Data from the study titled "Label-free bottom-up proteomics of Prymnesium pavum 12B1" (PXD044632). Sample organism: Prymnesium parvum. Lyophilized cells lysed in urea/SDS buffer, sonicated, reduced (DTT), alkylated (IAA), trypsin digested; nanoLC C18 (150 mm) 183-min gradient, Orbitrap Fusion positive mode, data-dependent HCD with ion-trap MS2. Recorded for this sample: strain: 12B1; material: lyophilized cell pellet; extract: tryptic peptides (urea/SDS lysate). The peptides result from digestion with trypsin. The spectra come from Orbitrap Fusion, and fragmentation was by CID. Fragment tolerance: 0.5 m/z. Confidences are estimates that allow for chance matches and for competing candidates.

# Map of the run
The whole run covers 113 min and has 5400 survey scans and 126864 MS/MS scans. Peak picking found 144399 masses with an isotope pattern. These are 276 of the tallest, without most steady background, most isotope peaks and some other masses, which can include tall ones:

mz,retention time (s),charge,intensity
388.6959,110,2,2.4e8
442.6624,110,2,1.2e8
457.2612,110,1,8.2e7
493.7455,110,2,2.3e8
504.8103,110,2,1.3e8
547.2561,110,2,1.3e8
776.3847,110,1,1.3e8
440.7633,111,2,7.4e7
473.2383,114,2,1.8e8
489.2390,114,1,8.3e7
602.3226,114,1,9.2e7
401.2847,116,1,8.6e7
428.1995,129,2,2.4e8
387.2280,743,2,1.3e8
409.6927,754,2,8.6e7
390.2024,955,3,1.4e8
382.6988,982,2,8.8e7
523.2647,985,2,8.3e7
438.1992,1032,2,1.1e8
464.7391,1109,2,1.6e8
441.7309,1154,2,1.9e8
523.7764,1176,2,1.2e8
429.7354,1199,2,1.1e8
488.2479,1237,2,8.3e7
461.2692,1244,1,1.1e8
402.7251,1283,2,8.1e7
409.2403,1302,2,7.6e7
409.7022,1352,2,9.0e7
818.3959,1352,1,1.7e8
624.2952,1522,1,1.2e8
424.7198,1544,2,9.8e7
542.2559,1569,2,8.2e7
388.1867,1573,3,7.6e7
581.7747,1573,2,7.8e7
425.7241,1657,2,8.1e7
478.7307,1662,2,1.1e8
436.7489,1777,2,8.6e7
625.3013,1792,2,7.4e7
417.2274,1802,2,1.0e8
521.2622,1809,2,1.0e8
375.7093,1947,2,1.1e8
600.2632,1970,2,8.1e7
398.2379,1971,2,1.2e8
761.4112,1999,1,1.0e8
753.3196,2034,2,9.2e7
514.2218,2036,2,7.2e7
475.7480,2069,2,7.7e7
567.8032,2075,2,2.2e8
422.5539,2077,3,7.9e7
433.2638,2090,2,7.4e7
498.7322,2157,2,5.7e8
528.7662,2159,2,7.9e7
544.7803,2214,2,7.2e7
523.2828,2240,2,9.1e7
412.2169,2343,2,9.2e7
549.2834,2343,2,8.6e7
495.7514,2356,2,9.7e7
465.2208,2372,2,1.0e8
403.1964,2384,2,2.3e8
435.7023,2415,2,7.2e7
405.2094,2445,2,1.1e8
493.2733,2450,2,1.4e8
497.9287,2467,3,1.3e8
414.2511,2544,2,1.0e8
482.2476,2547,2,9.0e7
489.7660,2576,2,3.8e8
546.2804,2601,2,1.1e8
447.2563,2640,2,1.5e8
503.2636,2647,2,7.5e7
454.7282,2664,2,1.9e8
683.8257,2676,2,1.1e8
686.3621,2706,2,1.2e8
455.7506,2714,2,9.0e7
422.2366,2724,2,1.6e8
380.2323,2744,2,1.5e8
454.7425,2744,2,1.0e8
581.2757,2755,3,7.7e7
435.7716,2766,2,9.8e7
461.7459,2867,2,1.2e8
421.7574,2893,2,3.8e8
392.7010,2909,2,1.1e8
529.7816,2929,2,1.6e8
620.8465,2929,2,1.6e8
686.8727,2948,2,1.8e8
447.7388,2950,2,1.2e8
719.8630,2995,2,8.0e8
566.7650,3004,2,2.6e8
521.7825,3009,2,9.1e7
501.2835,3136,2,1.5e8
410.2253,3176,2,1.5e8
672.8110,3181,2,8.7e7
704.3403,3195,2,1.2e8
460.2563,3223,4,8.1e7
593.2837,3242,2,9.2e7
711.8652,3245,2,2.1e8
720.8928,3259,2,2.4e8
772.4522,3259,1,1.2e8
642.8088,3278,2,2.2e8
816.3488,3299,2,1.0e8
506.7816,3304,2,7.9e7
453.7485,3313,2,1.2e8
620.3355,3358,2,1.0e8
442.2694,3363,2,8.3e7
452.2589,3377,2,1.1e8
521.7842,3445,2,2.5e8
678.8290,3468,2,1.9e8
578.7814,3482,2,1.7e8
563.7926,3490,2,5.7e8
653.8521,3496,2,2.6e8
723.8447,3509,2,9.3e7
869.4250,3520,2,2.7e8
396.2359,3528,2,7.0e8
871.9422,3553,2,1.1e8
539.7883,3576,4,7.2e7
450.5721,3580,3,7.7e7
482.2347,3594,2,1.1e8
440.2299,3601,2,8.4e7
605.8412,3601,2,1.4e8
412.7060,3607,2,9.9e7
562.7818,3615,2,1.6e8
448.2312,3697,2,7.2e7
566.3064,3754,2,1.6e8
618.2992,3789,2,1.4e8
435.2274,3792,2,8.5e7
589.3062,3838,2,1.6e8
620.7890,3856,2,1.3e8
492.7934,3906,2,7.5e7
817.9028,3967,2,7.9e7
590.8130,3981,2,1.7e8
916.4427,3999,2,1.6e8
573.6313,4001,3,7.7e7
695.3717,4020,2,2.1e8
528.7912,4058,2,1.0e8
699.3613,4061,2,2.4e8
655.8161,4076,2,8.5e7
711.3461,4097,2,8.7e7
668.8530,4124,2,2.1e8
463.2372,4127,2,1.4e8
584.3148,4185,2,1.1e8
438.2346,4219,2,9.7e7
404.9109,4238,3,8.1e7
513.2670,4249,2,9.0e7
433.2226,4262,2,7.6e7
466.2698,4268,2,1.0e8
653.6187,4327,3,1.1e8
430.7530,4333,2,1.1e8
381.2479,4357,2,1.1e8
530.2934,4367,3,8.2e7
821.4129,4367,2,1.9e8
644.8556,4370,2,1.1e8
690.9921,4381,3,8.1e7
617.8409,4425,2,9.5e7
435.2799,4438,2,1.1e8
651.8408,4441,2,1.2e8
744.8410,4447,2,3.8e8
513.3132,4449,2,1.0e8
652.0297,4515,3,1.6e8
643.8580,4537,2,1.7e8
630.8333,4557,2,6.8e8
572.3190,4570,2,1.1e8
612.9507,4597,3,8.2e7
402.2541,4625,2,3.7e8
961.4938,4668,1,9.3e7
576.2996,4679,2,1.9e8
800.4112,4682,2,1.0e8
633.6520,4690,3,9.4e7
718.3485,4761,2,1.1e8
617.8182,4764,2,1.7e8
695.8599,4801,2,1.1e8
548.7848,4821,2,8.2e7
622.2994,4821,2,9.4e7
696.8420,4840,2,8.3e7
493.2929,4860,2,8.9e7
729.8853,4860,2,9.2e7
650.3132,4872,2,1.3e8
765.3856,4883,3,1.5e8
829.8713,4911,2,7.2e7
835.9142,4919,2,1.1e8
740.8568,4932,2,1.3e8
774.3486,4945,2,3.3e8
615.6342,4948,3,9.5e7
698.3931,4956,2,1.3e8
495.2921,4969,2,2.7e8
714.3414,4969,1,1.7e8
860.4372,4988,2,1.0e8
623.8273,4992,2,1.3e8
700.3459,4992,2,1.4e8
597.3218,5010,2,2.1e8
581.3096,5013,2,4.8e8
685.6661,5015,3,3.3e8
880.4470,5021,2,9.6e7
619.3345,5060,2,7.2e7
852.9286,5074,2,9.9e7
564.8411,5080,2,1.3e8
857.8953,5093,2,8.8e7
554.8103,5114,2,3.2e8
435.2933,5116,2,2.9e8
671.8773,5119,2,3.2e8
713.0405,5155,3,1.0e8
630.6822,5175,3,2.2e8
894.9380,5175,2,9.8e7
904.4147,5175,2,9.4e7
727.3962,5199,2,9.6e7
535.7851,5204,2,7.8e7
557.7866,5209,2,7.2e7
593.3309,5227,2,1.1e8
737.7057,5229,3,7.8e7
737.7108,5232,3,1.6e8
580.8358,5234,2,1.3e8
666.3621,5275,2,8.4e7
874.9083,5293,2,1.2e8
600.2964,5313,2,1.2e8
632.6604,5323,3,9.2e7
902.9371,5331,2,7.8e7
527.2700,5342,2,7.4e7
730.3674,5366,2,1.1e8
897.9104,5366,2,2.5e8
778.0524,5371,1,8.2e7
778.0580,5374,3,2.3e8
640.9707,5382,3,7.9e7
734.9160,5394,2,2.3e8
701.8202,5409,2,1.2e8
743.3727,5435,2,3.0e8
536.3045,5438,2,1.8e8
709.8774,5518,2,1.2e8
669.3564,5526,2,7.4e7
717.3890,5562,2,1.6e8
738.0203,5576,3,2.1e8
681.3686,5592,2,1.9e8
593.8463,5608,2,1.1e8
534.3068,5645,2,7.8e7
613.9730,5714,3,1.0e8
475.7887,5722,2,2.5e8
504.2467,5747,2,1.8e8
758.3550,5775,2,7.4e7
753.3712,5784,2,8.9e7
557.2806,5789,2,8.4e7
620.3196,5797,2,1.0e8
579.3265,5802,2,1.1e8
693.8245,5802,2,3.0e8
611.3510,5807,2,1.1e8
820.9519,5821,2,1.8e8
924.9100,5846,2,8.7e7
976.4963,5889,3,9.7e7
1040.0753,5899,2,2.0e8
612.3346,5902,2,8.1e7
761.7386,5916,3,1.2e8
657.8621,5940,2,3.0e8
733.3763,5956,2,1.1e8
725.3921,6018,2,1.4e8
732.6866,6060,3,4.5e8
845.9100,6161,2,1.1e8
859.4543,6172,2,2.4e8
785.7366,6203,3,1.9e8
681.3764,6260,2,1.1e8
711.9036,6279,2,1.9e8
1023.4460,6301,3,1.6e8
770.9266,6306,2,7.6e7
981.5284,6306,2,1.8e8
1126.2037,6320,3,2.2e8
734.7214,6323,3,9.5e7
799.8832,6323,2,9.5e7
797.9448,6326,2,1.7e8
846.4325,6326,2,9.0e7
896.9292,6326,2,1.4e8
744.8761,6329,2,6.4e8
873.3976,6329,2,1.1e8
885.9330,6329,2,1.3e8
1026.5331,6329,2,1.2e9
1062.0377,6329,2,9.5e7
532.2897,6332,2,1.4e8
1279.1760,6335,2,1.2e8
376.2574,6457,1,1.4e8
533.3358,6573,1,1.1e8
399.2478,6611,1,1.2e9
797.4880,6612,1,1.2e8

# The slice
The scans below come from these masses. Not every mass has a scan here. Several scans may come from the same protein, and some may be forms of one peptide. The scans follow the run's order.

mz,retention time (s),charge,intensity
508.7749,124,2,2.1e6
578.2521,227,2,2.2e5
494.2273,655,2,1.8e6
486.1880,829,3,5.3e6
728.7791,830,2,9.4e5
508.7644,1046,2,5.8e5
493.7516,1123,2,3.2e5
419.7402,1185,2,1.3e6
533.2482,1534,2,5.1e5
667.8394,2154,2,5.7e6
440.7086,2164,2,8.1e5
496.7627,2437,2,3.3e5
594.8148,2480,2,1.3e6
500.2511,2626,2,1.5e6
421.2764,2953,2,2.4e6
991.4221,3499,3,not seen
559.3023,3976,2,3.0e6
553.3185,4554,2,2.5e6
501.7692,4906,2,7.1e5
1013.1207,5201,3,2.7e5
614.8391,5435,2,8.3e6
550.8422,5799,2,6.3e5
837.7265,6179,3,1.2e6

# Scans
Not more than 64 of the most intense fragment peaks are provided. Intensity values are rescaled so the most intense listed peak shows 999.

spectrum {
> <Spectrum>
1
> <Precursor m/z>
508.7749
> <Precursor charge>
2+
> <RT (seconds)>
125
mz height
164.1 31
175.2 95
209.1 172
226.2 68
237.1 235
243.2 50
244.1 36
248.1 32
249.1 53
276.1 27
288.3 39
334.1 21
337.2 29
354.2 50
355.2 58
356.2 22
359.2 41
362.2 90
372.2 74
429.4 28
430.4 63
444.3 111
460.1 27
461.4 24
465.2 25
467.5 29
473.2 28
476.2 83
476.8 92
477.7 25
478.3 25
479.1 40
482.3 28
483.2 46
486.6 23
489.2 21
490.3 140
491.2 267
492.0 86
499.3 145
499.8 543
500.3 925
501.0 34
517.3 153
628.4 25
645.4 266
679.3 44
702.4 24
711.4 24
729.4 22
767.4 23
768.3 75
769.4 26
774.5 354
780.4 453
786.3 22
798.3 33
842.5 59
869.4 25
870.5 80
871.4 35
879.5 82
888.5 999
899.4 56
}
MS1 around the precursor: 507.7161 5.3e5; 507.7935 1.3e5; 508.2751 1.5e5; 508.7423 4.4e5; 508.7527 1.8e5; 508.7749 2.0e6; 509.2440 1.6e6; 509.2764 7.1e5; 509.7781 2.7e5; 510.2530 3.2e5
Candidate: KNEQSAALR
Match confidence: 0.99
Fragment matches:
y1: 175.2
b2-NH3: 226.2
b2: 243.2
y2: 288.3
b3-H2O: 354.2
b3-NH3: 355.2
b3: 372.2
y4: 430.4
b4-H2O: 482.3
b4-NH3: 483.2
prec-H2O++: 499.8
y5: 517.3
y6-NH3: 628.4
y6: 645.4
b7-H2O: 711.4
b7: 729.4
y7: 774.5
b8: 842.5
y8-H2O: 870.5
y8: 888.5

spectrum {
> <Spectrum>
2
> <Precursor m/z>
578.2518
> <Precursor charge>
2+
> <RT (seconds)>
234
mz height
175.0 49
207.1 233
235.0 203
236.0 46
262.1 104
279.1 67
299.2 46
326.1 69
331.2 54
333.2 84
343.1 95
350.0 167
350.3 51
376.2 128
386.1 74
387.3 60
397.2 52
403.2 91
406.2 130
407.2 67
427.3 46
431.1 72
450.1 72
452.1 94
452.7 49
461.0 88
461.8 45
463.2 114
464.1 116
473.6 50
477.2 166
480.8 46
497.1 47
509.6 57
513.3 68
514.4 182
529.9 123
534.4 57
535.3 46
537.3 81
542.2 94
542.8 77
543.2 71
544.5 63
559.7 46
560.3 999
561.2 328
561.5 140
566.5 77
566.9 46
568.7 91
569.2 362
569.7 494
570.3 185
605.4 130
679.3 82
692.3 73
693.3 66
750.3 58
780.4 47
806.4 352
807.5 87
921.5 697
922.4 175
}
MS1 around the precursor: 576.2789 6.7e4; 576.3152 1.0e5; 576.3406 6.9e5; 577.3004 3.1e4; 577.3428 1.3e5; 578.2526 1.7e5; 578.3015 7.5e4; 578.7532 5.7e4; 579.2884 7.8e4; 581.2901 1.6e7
Candidate: AYDGGSQTNSR
Match confidence: 0.99
Fragment matches:
y1: 175.0
a2: 207.1
b2: 235.0
y2: 262.1
b3: 350.0
y3: 376.2
b5: 464.1
y4: 477.2
y10++: 542.8
prec-H2O++: 569.2
y5: 605.4
b7: 679.3
y6: 692.3
b8: 780.4
y8: 806.4
y8 13C: 807.5
y9: 921.5
y9 13C: 922.4

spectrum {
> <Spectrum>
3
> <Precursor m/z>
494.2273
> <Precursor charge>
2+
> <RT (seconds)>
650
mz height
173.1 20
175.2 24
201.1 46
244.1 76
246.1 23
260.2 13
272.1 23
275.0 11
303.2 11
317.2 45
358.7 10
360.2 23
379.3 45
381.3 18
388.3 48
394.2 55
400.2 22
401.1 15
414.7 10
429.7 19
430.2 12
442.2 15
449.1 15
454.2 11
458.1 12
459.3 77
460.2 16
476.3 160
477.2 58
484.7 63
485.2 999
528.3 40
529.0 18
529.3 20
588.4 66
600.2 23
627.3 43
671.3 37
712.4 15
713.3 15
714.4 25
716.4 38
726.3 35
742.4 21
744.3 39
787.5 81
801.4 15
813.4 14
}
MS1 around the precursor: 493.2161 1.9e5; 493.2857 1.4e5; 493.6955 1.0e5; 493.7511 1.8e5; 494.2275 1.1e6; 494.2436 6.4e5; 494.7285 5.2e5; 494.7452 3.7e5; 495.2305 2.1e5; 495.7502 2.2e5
Candidate: EGSGEFHPK
Match confidence: 0.99
Fragment matches:
y2: 244.1
a3: 246.1
prec-H2O++: 485.2
y4: 528.3
y6: 714.4
a7: 716.4
b7-H2O: 726.3
b7: 744.3

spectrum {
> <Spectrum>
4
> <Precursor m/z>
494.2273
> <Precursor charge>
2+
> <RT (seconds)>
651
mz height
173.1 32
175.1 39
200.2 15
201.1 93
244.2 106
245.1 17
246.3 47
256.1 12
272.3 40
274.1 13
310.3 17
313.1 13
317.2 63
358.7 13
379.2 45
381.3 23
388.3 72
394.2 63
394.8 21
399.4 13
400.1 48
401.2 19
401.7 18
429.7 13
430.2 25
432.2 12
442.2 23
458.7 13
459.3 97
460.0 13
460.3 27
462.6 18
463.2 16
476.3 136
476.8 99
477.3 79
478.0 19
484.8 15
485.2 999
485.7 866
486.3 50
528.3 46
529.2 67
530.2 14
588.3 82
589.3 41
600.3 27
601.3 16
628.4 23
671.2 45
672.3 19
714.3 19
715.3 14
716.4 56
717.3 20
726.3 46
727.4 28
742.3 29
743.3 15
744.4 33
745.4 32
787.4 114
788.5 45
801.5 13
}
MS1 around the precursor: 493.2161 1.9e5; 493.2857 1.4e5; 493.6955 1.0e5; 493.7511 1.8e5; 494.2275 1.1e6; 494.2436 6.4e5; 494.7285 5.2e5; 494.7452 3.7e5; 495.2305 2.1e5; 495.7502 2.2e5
Same precursor as scan 3 and at about the same time. Shared peaks include scan 3's b7, y2 and y4.
Candidate: EGSGEFHPK
Match confidence: 0.99
Fragment matches:
y2: 244.2
a3: 246.3
y3: 381.3
b5-H2O: 442.2
prec-H2O++: 485.2
y4: 528.3
b7-H2O: 726.3
b7-H2O 13C: 727.4
b7: 744.4

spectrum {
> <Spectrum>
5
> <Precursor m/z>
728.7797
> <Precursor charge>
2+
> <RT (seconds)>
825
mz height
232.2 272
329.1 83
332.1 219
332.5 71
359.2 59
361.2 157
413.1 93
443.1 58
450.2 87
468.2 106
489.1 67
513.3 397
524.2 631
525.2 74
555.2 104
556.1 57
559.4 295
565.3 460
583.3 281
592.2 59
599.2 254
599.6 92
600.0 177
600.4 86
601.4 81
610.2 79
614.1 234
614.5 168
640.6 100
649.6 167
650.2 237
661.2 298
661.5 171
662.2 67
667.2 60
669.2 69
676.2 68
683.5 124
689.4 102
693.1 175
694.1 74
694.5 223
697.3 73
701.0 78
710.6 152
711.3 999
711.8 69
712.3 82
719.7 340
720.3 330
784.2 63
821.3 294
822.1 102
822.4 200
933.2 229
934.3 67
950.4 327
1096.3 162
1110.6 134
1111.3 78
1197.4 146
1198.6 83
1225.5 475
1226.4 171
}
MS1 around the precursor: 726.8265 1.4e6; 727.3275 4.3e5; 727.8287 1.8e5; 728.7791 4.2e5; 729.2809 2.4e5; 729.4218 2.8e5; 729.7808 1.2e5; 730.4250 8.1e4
Candidate: ASTSC[Carbamidomethyl]EC[Carbamidomethyl]HYEGR
Match confidence: 0.99
Fragment matches:
y2 or a3: 232.2
b4-H2O: 329.1
y3: 361.2
b5-H2O: 489.1
y4: 524.2
y4 13C: 525.2
y9++: 599.2
y5: 661.2
prec-H2O++: 719.7
y6: 821.3
b8: 933.2
b8 13C: 934.3
y7: 950.4
b9: 1096.3
y8: 1110.6
y9: 1197.4
b10: 1225.5
b10 13C: 1226.4

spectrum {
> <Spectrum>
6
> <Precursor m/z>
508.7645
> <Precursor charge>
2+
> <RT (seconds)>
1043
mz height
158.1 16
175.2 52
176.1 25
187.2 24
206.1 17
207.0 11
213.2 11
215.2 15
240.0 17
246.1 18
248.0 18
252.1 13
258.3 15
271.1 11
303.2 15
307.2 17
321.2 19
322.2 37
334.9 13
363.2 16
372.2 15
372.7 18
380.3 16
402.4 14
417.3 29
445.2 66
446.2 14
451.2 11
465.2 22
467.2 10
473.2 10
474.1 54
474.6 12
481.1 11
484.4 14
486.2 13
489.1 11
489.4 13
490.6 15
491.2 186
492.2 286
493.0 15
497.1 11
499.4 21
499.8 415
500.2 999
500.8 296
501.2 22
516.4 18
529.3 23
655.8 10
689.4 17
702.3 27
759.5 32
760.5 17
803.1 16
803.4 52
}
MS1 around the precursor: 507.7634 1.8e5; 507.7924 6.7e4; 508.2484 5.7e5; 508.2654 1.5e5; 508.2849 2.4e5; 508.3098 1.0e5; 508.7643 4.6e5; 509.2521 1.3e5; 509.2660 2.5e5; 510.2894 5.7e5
Candidate: QEGWVNKR
Match confidence: 0.99
Fragment matches:
y1: 175.2
y3: 417.3
y4-NH3: 499.4
prec-H2O++: 499.8
y5: 702.3
y6: 759.5
y6 13C: 760.5

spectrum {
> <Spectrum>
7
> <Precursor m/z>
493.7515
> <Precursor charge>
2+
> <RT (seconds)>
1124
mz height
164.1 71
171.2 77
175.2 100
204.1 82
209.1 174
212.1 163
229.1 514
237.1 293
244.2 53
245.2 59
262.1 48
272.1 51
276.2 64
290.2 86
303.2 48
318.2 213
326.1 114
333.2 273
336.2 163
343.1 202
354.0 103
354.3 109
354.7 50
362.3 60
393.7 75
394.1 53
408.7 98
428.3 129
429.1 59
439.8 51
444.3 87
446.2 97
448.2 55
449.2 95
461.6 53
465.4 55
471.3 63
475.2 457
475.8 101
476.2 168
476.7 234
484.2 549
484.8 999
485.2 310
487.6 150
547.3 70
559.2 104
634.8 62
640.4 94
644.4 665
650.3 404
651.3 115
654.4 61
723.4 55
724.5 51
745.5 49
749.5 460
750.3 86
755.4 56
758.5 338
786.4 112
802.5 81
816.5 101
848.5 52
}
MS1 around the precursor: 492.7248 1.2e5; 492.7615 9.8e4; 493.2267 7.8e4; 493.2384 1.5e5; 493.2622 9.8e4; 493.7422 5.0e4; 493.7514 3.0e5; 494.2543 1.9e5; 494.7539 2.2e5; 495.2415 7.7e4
Candidate: NNNPTIGTR
Match confidence: 0.99
Fragment matches:
y1: 175.2
b2-NH3: 212.1
b2: 229.1
y2: 276.2
b3-NH3: 326.1
y3: 333.2
b3: 343.1
y4: 446.2
prec-H2O++: 484.8
y5: 547.3
y6: 644.4
b6: 654.4
y7: 758.5

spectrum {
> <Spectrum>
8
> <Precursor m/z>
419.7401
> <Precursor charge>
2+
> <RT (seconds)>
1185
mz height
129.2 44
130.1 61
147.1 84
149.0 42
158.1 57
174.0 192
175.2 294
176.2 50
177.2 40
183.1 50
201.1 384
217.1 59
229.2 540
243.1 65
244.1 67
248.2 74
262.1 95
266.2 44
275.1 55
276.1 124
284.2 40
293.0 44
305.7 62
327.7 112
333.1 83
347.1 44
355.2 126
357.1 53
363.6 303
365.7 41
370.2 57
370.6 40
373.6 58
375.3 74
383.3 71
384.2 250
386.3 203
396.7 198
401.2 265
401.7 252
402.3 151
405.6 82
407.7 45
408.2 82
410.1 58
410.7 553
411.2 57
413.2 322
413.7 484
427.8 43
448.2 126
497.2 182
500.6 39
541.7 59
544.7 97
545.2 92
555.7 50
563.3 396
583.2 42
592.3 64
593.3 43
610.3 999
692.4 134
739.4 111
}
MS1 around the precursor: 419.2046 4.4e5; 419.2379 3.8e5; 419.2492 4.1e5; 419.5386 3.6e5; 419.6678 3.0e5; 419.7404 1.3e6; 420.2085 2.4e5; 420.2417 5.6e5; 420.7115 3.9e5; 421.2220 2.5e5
Candidate: VEINVHK
Match confidence: 0.99
Fragment matches:
y1-NH3: 130.1
y1: 147.1
a2: 201.1
b2: 229.2
y2-H2O: 266.2
y2: 284.2
y5++: 305.7
y3: 383.3
prec-H2O++: 410.7
y4: 497.2
y5: 610.3
b6: 692.4
y6: 739.4

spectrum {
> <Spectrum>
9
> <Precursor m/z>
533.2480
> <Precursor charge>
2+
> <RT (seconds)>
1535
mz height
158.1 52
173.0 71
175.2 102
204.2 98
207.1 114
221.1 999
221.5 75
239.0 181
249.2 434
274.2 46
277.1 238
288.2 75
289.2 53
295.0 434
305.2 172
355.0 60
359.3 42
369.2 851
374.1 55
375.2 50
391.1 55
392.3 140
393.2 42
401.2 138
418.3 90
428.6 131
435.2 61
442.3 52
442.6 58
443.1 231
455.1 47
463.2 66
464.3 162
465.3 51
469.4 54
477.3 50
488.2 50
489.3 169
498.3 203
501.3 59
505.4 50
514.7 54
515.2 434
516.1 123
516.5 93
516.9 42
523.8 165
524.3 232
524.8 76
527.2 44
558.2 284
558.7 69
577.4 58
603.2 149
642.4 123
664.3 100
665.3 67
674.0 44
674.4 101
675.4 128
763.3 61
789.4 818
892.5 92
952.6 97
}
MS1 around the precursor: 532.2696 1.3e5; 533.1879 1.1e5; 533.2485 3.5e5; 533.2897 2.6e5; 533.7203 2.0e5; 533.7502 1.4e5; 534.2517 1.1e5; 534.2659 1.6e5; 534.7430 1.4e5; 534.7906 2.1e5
Candidate: LYDANDAQR
Match confidence: 0.99
Fragment matches:
y1-NH3: 158.1
y1: 175.2
a2: 249.2
b2: 277.1
b3: 392.3
b3 13C: 393.2
b4: 463.2
y4: 489.3
prec-H2O++: 524.3
b5: 577.4
y5: 603.2
a6: 664.3
y6 or b6-H2O: 674.4
b6-NH3: 675.4
b7: 763.3
y7: 789.4
y8: 952.6

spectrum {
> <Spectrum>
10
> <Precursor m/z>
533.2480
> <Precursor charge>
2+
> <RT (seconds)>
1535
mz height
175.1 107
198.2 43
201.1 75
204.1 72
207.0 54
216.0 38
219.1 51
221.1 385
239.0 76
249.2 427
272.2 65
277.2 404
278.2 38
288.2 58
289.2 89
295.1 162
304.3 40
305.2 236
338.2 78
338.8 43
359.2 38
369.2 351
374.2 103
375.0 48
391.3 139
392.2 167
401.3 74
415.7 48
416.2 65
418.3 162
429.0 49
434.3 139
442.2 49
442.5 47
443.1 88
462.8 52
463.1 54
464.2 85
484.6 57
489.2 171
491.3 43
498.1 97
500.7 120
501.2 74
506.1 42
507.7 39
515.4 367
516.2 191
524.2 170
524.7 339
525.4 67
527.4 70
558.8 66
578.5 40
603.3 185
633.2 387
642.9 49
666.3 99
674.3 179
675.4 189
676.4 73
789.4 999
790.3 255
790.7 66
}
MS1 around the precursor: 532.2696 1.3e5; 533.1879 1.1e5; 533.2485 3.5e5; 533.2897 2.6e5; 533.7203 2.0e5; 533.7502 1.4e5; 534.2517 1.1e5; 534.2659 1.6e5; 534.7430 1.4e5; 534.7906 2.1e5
Same precursor as scan 9 and at about the same time. Shared peaks include that scan's b2, b3, b4, y1, y4, y5 and y7.
Candidate: LYDANDAQR
Match confidence: 0.99
Fragment matches:
y1: 175.1
a2: 249.2
b2: 277.2
y3 or b3-H2O: 374.2
b3: 392.2
b4: 463.1
y4: 489.2
prec-H2O++: 524.7
y5: 603.3
y6: 674.3
y7: 789.4
y7 13C: 790.3

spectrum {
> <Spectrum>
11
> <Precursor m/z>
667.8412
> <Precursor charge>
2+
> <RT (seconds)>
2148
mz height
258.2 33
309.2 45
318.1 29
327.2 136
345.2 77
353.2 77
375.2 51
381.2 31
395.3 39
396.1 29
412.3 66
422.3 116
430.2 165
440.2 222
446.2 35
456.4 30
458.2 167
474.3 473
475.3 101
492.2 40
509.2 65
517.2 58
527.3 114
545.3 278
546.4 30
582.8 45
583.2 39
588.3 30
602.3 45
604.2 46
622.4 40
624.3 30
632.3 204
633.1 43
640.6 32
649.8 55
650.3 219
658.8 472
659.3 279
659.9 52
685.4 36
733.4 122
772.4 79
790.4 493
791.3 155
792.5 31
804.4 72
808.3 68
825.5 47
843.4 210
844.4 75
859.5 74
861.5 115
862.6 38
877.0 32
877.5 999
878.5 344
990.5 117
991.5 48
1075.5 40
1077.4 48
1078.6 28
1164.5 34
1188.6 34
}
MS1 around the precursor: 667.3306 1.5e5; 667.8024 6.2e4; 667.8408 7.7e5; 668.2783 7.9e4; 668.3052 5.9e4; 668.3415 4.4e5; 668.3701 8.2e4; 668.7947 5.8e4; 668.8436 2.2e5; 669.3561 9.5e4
Candidate: IGSSISGTSAPTEK
Match confidence: 0.99
Fragment matches:
b4-H2O: 327.2
b4: 345.2
a5 or y9-H2O++: 430.2
b5-H2O: 440.2
b5: 458.2
y4: 474.3
y4 13C: 475.3
a6: 517.2
b6-H2O or y5-H2O: 527.3
y5 or b6: 545.3
y12++: 582.8
y6: 632.3
prec-H2O++: 658.8
b8-H2O: 685.4
y7: 733.4
y8: 790.4
y8 13C: 791.3
b10-H2O: 843.4
b10-H2O 13C: 844.4
b10: 861.5
b10 13C: 862.6
y9: 877.5
y9 13C: 878.5
y10: 990.5
y10 13C: 991.5
b13: 1188.6

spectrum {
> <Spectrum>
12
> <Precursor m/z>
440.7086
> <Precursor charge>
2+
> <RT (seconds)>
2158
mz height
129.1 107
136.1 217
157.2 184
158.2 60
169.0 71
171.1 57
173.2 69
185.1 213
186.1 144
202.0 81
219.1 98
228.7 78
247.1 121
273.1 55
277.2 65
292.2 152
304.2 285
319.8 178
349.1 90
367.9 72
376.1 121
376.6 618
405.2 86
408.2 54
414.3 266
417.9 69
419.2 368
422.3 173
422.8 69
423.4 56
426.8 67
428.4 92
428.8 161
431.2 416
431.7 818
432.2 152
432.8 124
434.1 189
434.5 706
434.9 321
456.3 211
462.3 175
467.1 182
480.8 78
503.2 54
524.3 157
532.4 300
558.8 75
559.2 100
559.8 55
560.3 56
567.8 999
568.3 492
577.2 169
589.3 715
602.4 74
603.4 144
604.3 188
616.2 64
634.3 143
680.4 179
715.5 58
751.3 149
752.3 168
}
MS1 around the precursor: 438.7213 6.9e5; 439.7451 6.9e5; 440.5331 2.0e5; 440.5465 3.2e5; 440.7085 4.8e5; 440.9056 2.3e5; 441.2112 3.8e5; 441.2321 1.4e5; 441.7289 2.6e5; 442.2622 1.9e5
Candidate: AGYGLDER
Match confidence: 0.99
Fragment matches:
b2: 129.1
imm(Y): 136.1
y1-H2O: 157.2
b3: 292.2
y2: 304.2
b4: 349.1
y6++: 376.6
y7++: 405.2
y3: 419.2
prec-H2O++: 431.7
b5: 462.3
y4: 532.4
b6-H2O: 559.2
b6: 577.2
y5: 589.3
y6: 752.3

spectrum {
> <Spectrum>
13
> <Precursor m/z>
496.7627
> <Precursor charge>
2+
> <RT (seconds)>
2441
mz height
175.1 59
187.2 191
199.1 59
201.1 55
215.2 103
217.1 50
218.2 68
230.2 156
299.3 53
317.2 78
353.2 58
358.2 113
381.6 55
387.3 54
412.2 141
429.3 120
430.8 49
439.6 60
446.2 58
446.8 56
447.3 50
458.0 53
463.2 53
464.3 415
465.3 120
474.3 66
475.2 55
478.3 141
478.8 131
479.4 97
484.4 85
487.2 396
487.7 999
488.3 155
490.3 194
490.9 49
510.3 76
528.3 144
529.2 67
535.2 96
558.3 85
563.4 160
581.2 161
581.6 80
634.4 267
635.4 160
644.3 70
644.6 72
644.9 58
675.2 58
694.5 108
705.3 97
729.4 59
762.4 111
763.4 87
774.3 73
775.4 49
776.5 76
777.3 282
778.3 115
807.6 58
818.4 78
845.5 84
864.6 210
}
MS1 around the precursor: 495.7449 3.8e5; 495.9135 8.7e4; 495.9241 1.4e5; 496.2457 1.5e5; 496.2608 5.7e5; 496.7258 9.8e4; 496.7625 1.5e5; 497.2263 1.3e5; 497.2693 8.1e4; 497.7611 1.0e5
Candidate: DNQAVFVAK with an M+1 precursor
Match confidence: 0.99
Fragment matches:
y2-NH3: 201.1
y2: 218.2
b2: 230.2
y3-H2O: 299.3
y3: 317.2
b3: 358.2
b4-NH3: 412.2
b4: 429.3
y4: 464.3
y4 13C: 465.3
prec-H2O++: 487.7
b5-H2O: 510.3
b5: 528.3
b5 13C: 529.2
y5: 563.4
y6: 634.4
b6: 675.2
y7: 762.4
b7: 774.3
b8: 845.5

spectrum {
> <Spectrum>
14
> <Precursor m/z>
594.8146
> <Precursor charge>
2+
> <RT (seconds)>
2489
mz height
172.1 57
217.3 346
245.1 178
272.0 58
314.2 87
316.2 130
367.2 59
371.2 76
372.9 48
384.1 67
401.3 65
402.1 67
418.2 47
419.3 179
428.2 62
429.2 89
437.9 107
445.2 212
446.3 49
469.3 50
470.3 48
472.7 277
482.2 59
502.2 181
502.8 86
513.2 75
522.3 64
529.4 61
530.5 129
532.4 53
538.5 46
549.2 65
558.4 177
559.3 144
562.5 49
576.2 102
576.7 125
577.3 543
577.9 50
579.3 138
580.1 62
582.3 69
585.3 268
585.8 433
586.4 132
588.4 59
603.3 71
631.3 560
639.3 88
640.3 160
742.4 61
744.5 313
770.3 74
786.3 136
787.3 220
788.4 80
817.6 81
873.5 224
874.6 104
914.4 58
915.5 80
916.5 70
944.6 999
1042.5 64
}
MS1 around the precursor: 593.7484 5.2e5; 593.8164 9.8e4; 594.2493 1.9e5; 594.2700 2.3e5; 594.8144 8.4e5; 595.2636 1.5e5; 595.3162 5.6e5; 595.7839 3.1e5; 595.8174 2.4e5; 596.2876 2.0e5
Candidate: MIAELPDGSKK
Match confidence: 0.99
Fragment matches:
a2: 217.3
b2: 245.1
b3: 316.2
y7++: 372.9
y4-H2O: 401.3
y4: 419.3
b4: 445.2
b4 13C: 446.3
y9++: 472.7
y10++: 529.4
b5: 558.4
prec-H2O++: 585.8
y6: 631.3
a7: 742.4
y7: 744.5
b7: 770.3
y8: 873.5
y8 13C: 874.6
b9: 914.4
y9: 944.6
b10: 1042.5

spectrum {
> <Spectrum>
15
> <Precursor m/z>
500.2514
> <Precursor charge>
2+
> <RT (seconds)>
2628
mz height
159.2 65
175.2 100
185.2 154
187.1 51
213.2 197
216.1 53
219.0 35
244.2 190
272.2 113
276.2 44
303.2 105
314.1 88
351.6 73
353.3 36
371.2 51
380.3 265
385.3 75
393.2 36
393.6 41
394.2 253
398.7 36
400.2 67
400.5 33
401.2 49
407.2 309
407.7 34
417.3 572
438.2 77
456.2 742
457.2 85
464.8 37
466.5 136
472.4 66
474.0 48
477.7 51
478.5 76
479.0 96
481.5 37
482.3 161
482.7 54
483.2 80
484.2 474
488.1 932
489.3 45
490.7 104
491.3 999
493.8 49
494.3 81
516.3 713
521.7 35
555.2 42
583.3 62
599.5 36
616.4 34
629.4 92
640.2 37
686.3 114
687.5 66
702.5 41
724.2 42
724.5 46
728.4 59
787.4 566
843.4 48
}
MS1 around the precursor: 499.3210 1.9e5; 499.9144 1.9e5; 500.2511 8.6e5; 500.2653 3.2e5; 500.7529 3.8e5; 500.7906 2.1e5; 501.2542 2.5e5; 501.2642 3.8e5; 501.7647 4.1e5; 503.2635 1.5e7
Compared with scan 6, the neutral mass is about 17.03 Da lighter. Shared peaks include that scan's y1, y3 and y5.
Candidate: [Gln->pyro-Glu]-QEGWVNKR
Match confidence: 0.99
Fragment matches:
imm(W): 159.2
y1: 175.2
a2: 213.2
y2: 303.2
y6++: 380.3
y3: 417.3
b4: 484.2
prec-H2O++: 491.3
y4: 516.3
b5: 583.3
y5: 702.5

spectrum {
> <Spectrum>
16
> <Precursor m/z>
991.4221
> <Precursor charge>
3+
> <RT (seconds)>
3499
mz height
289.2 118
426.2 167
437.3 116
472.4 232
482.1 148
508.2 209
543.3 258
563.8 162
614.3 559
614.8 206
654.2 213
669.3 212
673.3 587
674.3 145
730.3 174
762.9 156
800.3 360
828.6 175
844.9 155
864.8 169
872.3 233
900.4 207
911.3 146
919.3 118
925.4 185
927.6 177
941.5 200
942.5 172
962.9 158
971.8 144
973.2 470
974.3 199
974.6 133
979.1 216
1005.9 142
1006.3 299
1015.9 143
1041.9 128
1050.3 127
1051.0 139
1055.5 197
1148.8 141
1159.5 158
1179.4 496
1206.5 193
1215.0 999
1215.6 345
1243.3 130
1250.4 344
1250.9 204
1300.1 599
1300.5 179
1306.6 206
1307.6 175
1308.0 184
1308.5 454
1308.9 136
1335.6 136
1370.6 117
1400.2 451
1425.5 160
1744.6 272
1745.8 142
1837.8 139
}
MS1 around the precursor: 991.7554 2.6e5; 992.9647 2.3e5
Candidate: ATEAVAAEEAQTAEDEQPDSSAEEHAER with an M+1 precursor
Match confidence: 0.90
Fragment matches:
b5 or b10++: 472.4
y9++: 508.2
b6: 543.3
b7: 614.3
y14++: 800.3
y15++: 864.8
b9: 872.3
y16++: 900.4
y8-NH3: 911.3
b10-H2O: 925.4
b19++: 979.1
y18-H2O++: 1005.9
y19++: 1050.3
y21++: 1179.4
y22++: 1215.0
y23++: 1250.4
y24++: 1300.1
y25++: 1335.6
y26++: 1400.2
b17: 1744.6
b17 13C: 1745.8

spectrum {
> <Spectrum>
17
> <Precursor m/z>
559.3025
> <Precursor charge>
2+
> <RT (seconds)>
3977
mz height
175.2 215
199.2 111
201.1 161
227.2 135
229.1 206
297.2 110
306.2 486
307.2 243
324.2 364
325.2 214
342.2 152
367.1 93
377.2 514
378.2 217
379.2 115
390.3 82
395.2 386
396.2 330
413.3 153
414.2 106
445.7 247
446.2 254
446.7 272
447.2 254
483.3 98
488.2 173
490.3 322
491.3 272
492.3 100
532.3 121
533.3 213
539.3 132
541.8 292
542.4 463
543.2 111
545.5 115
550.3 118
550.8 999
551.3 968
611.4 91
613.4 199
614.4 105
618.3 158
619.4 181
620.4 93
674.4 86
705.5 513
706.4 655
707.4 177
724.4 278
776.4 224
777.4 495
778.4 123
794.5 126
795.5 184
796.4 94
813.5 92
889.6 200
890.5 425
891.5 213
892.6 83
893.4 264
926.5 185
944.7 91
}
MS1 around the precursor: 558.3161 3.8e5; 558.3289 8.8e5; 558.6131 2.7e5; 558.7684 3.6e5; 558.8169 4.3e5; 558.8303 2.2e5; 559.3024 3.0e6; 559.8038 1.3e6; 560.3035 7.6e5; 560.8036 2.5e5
Candidate: EVLASQLAMR
Match confidence: 0.99
Fragment matches:
y1: 175.2
a2: 201.1
b2: 229.1
y2: 306.2
b3-H2O: 324.2
b3: 342.2
y3: 377.2
b4-H2O: 395.2
b4: 413.3
y4: 490.3
prec-H2O++: 550.8
prec-NH3++: 551.3
b6-NH3: 611.4
y5: 618.3
y6: 705.5
b7-NH3: 724.4
y7: 776.4
b8-H2O: 794.5
b8-NH3: 795.5
b8-NH3 13C: 796.4
y8: 889.6
b9-NH3: 926.5

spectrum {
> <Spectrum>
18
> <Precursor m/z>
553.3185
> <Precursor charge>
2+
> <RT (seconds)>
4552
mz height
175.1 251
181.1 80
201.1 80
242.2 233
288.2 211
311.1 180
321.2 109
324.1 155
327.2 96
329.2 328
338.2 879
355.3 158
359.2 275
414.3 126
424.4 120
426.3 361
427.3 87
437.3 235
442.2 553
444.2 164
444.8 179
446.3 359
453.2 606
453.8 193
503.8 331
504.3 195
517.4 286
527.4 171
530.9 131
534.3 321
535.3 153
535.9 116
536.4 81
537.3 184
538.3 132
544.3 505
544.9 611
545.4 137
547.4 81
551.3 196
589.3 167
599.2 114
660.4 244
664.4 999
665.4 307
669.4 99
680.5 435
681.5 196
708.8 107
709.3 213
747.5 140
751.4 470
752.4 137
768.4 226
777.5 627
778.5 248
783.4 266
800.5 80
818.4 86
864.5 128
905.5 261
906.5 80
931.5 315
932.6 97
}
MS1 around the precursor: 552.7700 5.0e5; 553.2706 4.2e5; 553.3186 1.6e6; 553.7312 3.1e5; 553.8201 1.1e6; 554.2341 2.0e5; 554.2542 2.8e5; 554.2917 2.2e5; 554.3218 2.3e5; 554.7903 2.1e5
Candidate: AAVLAYASAIR
Match confidence: 0.99
Fragment matches:
y1: 175.1
b3: 242.2
y2: 288.2
a4: 327.2
b4: 355.3
y3: 359.2
b5: 426.3
b5 13C: 427.3
y4: 446.3
y5: 517.4
prec-H2O++: 544.3
b6: 589.3
b7: 660.4
y6: 680.5
y6 13C: 681.5
b8: 747.5
y7: 751.4
y7 13C: 752.4
b9-H2O: 800.5
b9: 818.4
y8: 864.5
b10: 931.5
b10 13C: 932.6

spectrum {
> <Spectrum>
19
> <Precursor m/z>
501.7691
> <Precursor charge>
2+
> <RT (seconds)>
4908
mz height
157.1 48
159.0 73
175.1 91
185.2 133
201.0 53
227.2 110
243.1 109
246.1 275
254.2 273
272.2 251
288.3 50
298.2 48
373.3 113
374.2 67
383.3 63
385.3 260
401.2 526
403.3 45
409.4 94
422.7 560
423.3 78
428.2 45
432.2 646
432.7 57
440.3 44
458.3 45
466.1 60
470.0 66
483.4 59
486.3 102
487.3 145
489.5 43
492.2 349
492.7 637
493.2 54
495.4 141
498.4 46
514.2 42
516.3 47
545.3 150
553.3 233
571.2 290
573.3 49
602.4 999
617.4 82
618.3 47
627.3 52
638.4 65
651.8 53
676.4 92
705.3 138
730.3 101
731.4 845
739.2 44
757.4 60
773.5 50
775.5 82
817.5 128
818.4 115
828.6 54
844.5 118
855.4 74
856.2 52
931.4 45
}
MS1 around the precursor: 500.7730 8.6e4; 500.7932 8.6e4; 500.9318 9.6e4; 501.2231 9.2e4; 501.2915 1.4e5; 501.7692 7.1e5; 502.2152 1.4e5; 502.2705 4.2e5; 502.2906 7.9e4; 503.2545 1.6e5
Candidate: ASIEGLWAR
Match confidence: 0.99
Fragment matches:
y1-H2O: 157.1
y1: 175.1
y2: 246.1
b3-H2O: 254.2
b3: 272.2
b4-H2O: 383.3
b4: 401.2
y7++: 422.7
y3: 432.2
b5-H2O: 440.3
b5: 458.3
prec-H2O++: 492.7
y4: 545.3
b6-H2O: 553.3
b6: 571.2
y5: 602.4
y6: 731.4
b7: 757.4
y7: 844.5
y8: 931.4

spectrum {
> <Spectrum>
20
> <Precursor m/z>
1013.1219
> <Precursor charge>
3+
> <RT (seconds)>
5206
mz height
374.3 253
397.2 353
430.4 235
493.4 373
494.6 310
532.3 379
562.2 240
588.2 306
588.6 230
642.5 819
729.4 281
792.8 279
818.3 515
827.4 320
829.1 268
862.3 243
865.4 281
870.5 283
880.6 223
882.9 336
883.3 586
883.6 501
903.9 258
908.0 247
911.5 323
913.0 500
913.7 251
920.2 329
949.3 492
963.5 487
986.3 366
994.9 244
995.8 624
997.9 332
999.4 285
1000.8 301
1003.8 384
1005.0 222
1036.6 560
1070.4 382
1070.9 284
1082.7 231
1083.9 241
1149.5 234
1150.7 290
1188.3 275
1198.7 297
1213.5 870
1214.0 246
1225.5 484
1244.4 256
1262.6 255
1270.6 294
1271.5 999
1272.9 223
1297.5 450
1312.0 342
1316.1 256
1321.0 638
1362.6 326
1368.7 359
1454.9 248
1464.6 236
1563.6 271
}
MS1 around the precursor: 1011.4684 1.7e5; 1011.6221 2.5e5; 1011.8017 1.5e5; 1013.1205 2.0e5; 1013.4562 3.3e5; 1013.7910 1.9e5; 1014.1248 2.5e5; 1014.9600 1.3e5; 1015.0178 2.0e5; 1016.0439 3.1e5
Candidate: APEVVDTDAAEDPAAEGHILSMTEPNDSR
Match confidence: 0.90
Fragment matches:
b4: 397.2
y5: 588.2
y7: 818.3
b8: 827.4
y15++: 829.1
a9: 870.5
y17++: 913.0
y8: 949.3
y9: 1036.6
y20++: 1070.4
y10: 1149.5
b12: 1213.5
y23++: 1214.0
b24++: 1225.5
y11: 1262.6
y24++: 1271.5
y25++: 1321.0
b16-H2O: 1563.6

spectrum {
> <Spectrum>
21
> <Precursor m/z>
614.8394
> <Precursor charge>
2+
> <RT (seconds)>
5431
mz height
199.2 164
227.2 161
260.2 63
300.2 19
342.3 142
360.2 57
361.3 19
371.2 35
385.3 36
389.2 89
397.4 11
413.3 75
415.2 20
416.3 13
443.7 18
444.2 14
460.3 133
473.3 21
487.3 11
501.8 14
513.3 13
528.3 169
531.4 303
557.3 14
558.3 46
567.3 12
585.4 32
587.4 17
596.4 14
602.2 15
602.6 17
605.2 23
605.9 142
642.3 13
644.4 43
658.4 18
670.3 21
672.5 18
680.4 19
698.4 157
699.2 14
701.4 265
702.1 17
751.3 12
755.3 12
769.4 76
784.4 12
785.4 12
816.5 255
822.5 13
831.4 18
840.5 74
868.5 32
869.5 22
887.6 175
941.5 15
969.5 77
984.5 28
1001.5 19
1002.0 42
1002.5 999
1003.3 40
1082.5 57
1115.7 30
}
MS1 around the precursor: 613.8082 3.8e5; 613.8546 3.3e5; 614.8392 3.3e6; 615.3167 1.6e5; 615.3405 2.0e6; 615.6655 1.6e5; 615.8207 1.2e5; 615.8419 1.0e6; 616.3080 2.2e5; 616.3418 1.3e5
Candidate: LLDADGIAAELK
Match confidence: 0.99
Fragment matches:
a2: 199.2
b2: 227.2
y2: 260.2
b3: 342.3
y3-H2O: 371.2
a4: 385.3
y3: 389.2
b4: 413.3
y4: 460.3
b5: 528.3
y5: 531.4
y11++: 558.3
b6: 585.4
prec-H2O++: 605.9
y6: 644.4
a7: 670.3
b7: 698.4
b7 13C: 699.2
y7: 701.4
b8: 769.4
y8: 816.5
b9: 840.5
y9: 887.6
b10: 969.5
y10-H2O: 984.5
y10: 1002.5
b11: 1082.5
y11: 1115.7

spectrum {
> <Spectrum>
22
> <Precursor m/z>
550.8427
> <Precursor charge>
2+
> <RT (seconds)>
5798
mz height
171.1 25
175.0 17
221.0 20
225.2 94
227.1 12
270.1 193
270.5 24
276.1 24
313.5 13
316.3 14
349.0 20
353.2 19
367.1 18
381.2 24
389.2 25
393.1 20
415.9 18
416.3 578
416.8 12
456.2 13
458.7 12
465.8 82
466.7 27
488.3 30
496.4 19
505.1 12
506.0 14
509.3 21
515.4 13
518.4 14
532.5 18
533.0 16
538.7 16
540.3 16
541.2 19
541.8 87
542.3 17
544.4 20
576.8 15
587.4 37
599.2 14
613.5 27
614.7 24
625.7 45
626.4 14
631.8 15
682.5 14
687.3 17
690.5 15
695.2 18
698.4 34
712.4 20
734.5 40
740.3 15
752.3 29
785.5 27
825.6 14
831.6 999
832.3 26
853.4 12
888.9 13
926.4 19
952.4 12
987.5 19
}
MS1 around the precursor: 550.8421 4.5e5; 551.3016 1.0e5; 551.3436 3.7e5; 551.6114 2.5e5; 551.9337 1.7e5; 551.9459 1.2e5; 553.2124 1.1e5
Candidate: LGVPFVVITR
Match confidence: 0.99
Fragment matches:
b2: 171.1
b3: 270.1
y2: 276.1
y3: 389.2
y7++: 416.3
y8++: 465.8
y4: 488.3
prec-H2O++: 541.8
y5: 587.4
b6: 613.5
b7: 712.4
y6: 734.5
y7: 831.6

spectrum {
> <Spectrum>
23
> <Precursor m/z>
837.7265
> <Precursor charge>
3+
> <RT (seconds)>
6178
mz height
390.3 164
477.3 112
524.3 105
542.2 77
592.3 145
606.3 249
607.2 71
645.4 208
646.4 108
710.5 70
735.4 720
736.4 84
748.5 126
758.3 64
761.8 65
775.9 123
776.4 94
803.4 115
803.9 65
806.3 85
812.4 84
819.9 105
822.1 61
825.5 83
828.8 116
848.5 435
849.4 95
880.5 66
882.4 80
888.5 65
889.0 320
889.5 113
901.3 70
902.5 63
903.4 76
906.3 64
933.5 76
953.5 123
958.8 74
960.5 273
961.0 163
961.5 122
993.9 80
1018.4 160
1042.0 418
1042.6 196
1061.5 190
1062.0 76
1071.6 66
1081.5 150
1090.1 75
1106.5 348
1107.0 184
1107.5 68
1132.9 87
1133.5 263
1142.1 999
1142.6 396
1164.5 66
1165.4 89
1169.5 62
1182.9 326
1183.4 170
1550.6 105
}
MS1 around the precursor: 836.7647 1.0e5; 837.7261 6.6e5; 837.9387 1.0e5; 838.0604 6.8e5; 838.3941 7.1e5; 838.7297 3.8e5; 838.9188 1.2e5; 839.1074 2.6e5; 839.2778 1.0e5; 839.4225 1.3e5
Candidate: DLAEYNSIEEKEELLEESGWK
Match confidence: 0.99
Fragment matches:
y3: 390.3
y4: 477.3
b5: 592.3
y5: 606.3
y5 13C: 607.2
y6: 735.4
y6 13C: 736.4
y19+++: 761.8
b13++: 775.9
y13++: 803.4
y7: 848.5
y7 13C: 849.4
b8-H2O: 888.5
b15++: 889.0
y15++: 903.4
b16++: 953.5
y16++: 960.5
y8: 961.5
y17++: 1042.0
b18++: 1061.5
b19++: 1090.1
y18++: 1106.5
y19++: 1142.1
b10: 1164.5
b20++: 1182.9
b13: 1550.6

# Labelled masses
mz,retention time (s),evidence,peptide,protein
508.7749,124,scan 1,KNEQSAALR,Uncharacterized protein (A0AB34IY52)
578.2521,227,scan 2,AYDGGSQTNSR,TauD/TfdA-like domain-containing protein (A0AB34K5R7)
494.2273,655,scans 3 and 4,EGSGEFHPK,peptidylprolyl isomerase (A0AB34JHT7)
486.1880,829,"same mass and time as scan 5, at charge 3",ASTSC[Carbamidomethyl]EC[Carbamidomethyl]HYEGR,peptidylprolyl isomerase (A0AB34JHT7)
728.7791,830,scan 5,ASTSC[Carbamidomethyl]EC[Carbamidomethyl]HYEGR,peptidylprolyl isomerase (A0AB34JHT7)
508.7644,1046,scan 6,QEGWVNKR,peptidylprolyl isomerase (A0AB34JHT7)
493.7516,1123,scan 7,NNNPTIGTR,Alpha/beta hydrolase fold-3 domain-containing protein (A0AB34J9C6)
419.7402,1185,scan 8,VEINVHK,Transmembrane 9 superfamily member (A0AB34K1I3)
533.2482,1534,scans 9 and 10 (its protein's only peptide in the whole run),LYDANDAQR,RWP-RK domain-containing protein (A0AB34KB83) (rests on one peptide)
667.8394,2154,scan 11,IGSSISGTSAPTEK,Uncharacterized protein (A0AB34IY52)
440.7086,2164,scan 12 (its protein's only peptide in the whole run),AGYGLDER,RRM domain-containing protein (A0AB34IT88) (rests on one peptide)
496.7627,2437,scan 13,DNQAVFVAK with an M+1 precursor,Inosine/uridine-preferring nucleoside hydrolase domain-containing protein (A0AB34J855)
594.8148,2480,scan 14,MIAELPDGSKK,Transmembrane 9 superfamily member (A0AB34K1I3)
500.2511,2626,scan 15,[Gln->pyro-Glu]-QEGWVNKR,peptidylprolyl isomerase (A0AB34JHT7)
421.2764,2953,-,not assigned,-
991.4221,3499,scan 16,ATEAVAAEEAQTAEDEQPDSSAEEHAER with an M+1 precursor,Alpha/beta hydrolase fold-3 domain-containing protein (A0AB34J9C6)
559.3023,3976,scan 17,EVLASQLAMR,Uncharacterized protein (A0AB34IY52)
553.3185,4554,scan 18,AAVLAYASAIR,Inosine/uridine-preferring nucleoside hydrolase domain-containing protein (A0AB34J855)
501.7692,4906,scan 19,ASIEGLWAR,Inosine/uridine-preferring nucleoside hydrolase domain-containing protein (A0AB34J855)
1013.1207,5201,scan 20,APEVVDTDAAEDPAAEGHILSMTEPNDSR,Alpha/beta hydrolase fold-3 domain-containing protein (A0AB34J9C6)
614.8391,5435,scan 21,LLDADGIAAELK,peptidylprolyl isomerase (A0AB34JHT7)
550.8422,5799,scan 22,LGVPFVVITR,Inosine/uridine-preferring nucleoside hydrolase domain-containing protein (A0AB34J855)
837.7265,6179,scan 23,DLAEYNSIEEKEELLEESGWK,Transmembrane 9 superfamily member (A0AB34K1I3)

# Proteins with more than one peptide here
- Scans 1, 11 and 17: 3 peptides of Uncharacterized protein (AB1Y20_006439, A0AB34IY52). These scans cover residues 121-130, 143-156 and 194-202 of its 289 residues.
- Scans 3, 4, 5, 6, 15 and 21: 4 peptides of peptidylprolyl isomerase (AB1Y20_022100, A0AB34JHT7). These scans cover residues 52-72, 182-193 and 207-214 of its 225 residues.
- Scans 7, 16 and 20: 3 peptides of Alpha/beta hydrolase fold-3 domain-containing protein (AB1Y20_002913, A0AB34J9C6). These scans cover residues 99-107, 1130-1158 and 1658-1685 of its 1917 residues.
- Scans 8, 14 and 23: 3 peptides of Transmembrane 9 superfamily member (AB1Y20_015891, A0AB34K1I3). These scans cover residues 41-47, 139-149 and 302-322 of its 636 residues.
- Scans 13, 18, 19 and 22: 4 peptides of Inosine/uridine-preferring nucleoside hydrolase domain-containing protein (AB1Y20_003615, A0AB34J855). These scans cover residues 208-216, 261-270, 303-311 and 500-510 of its 882 residues.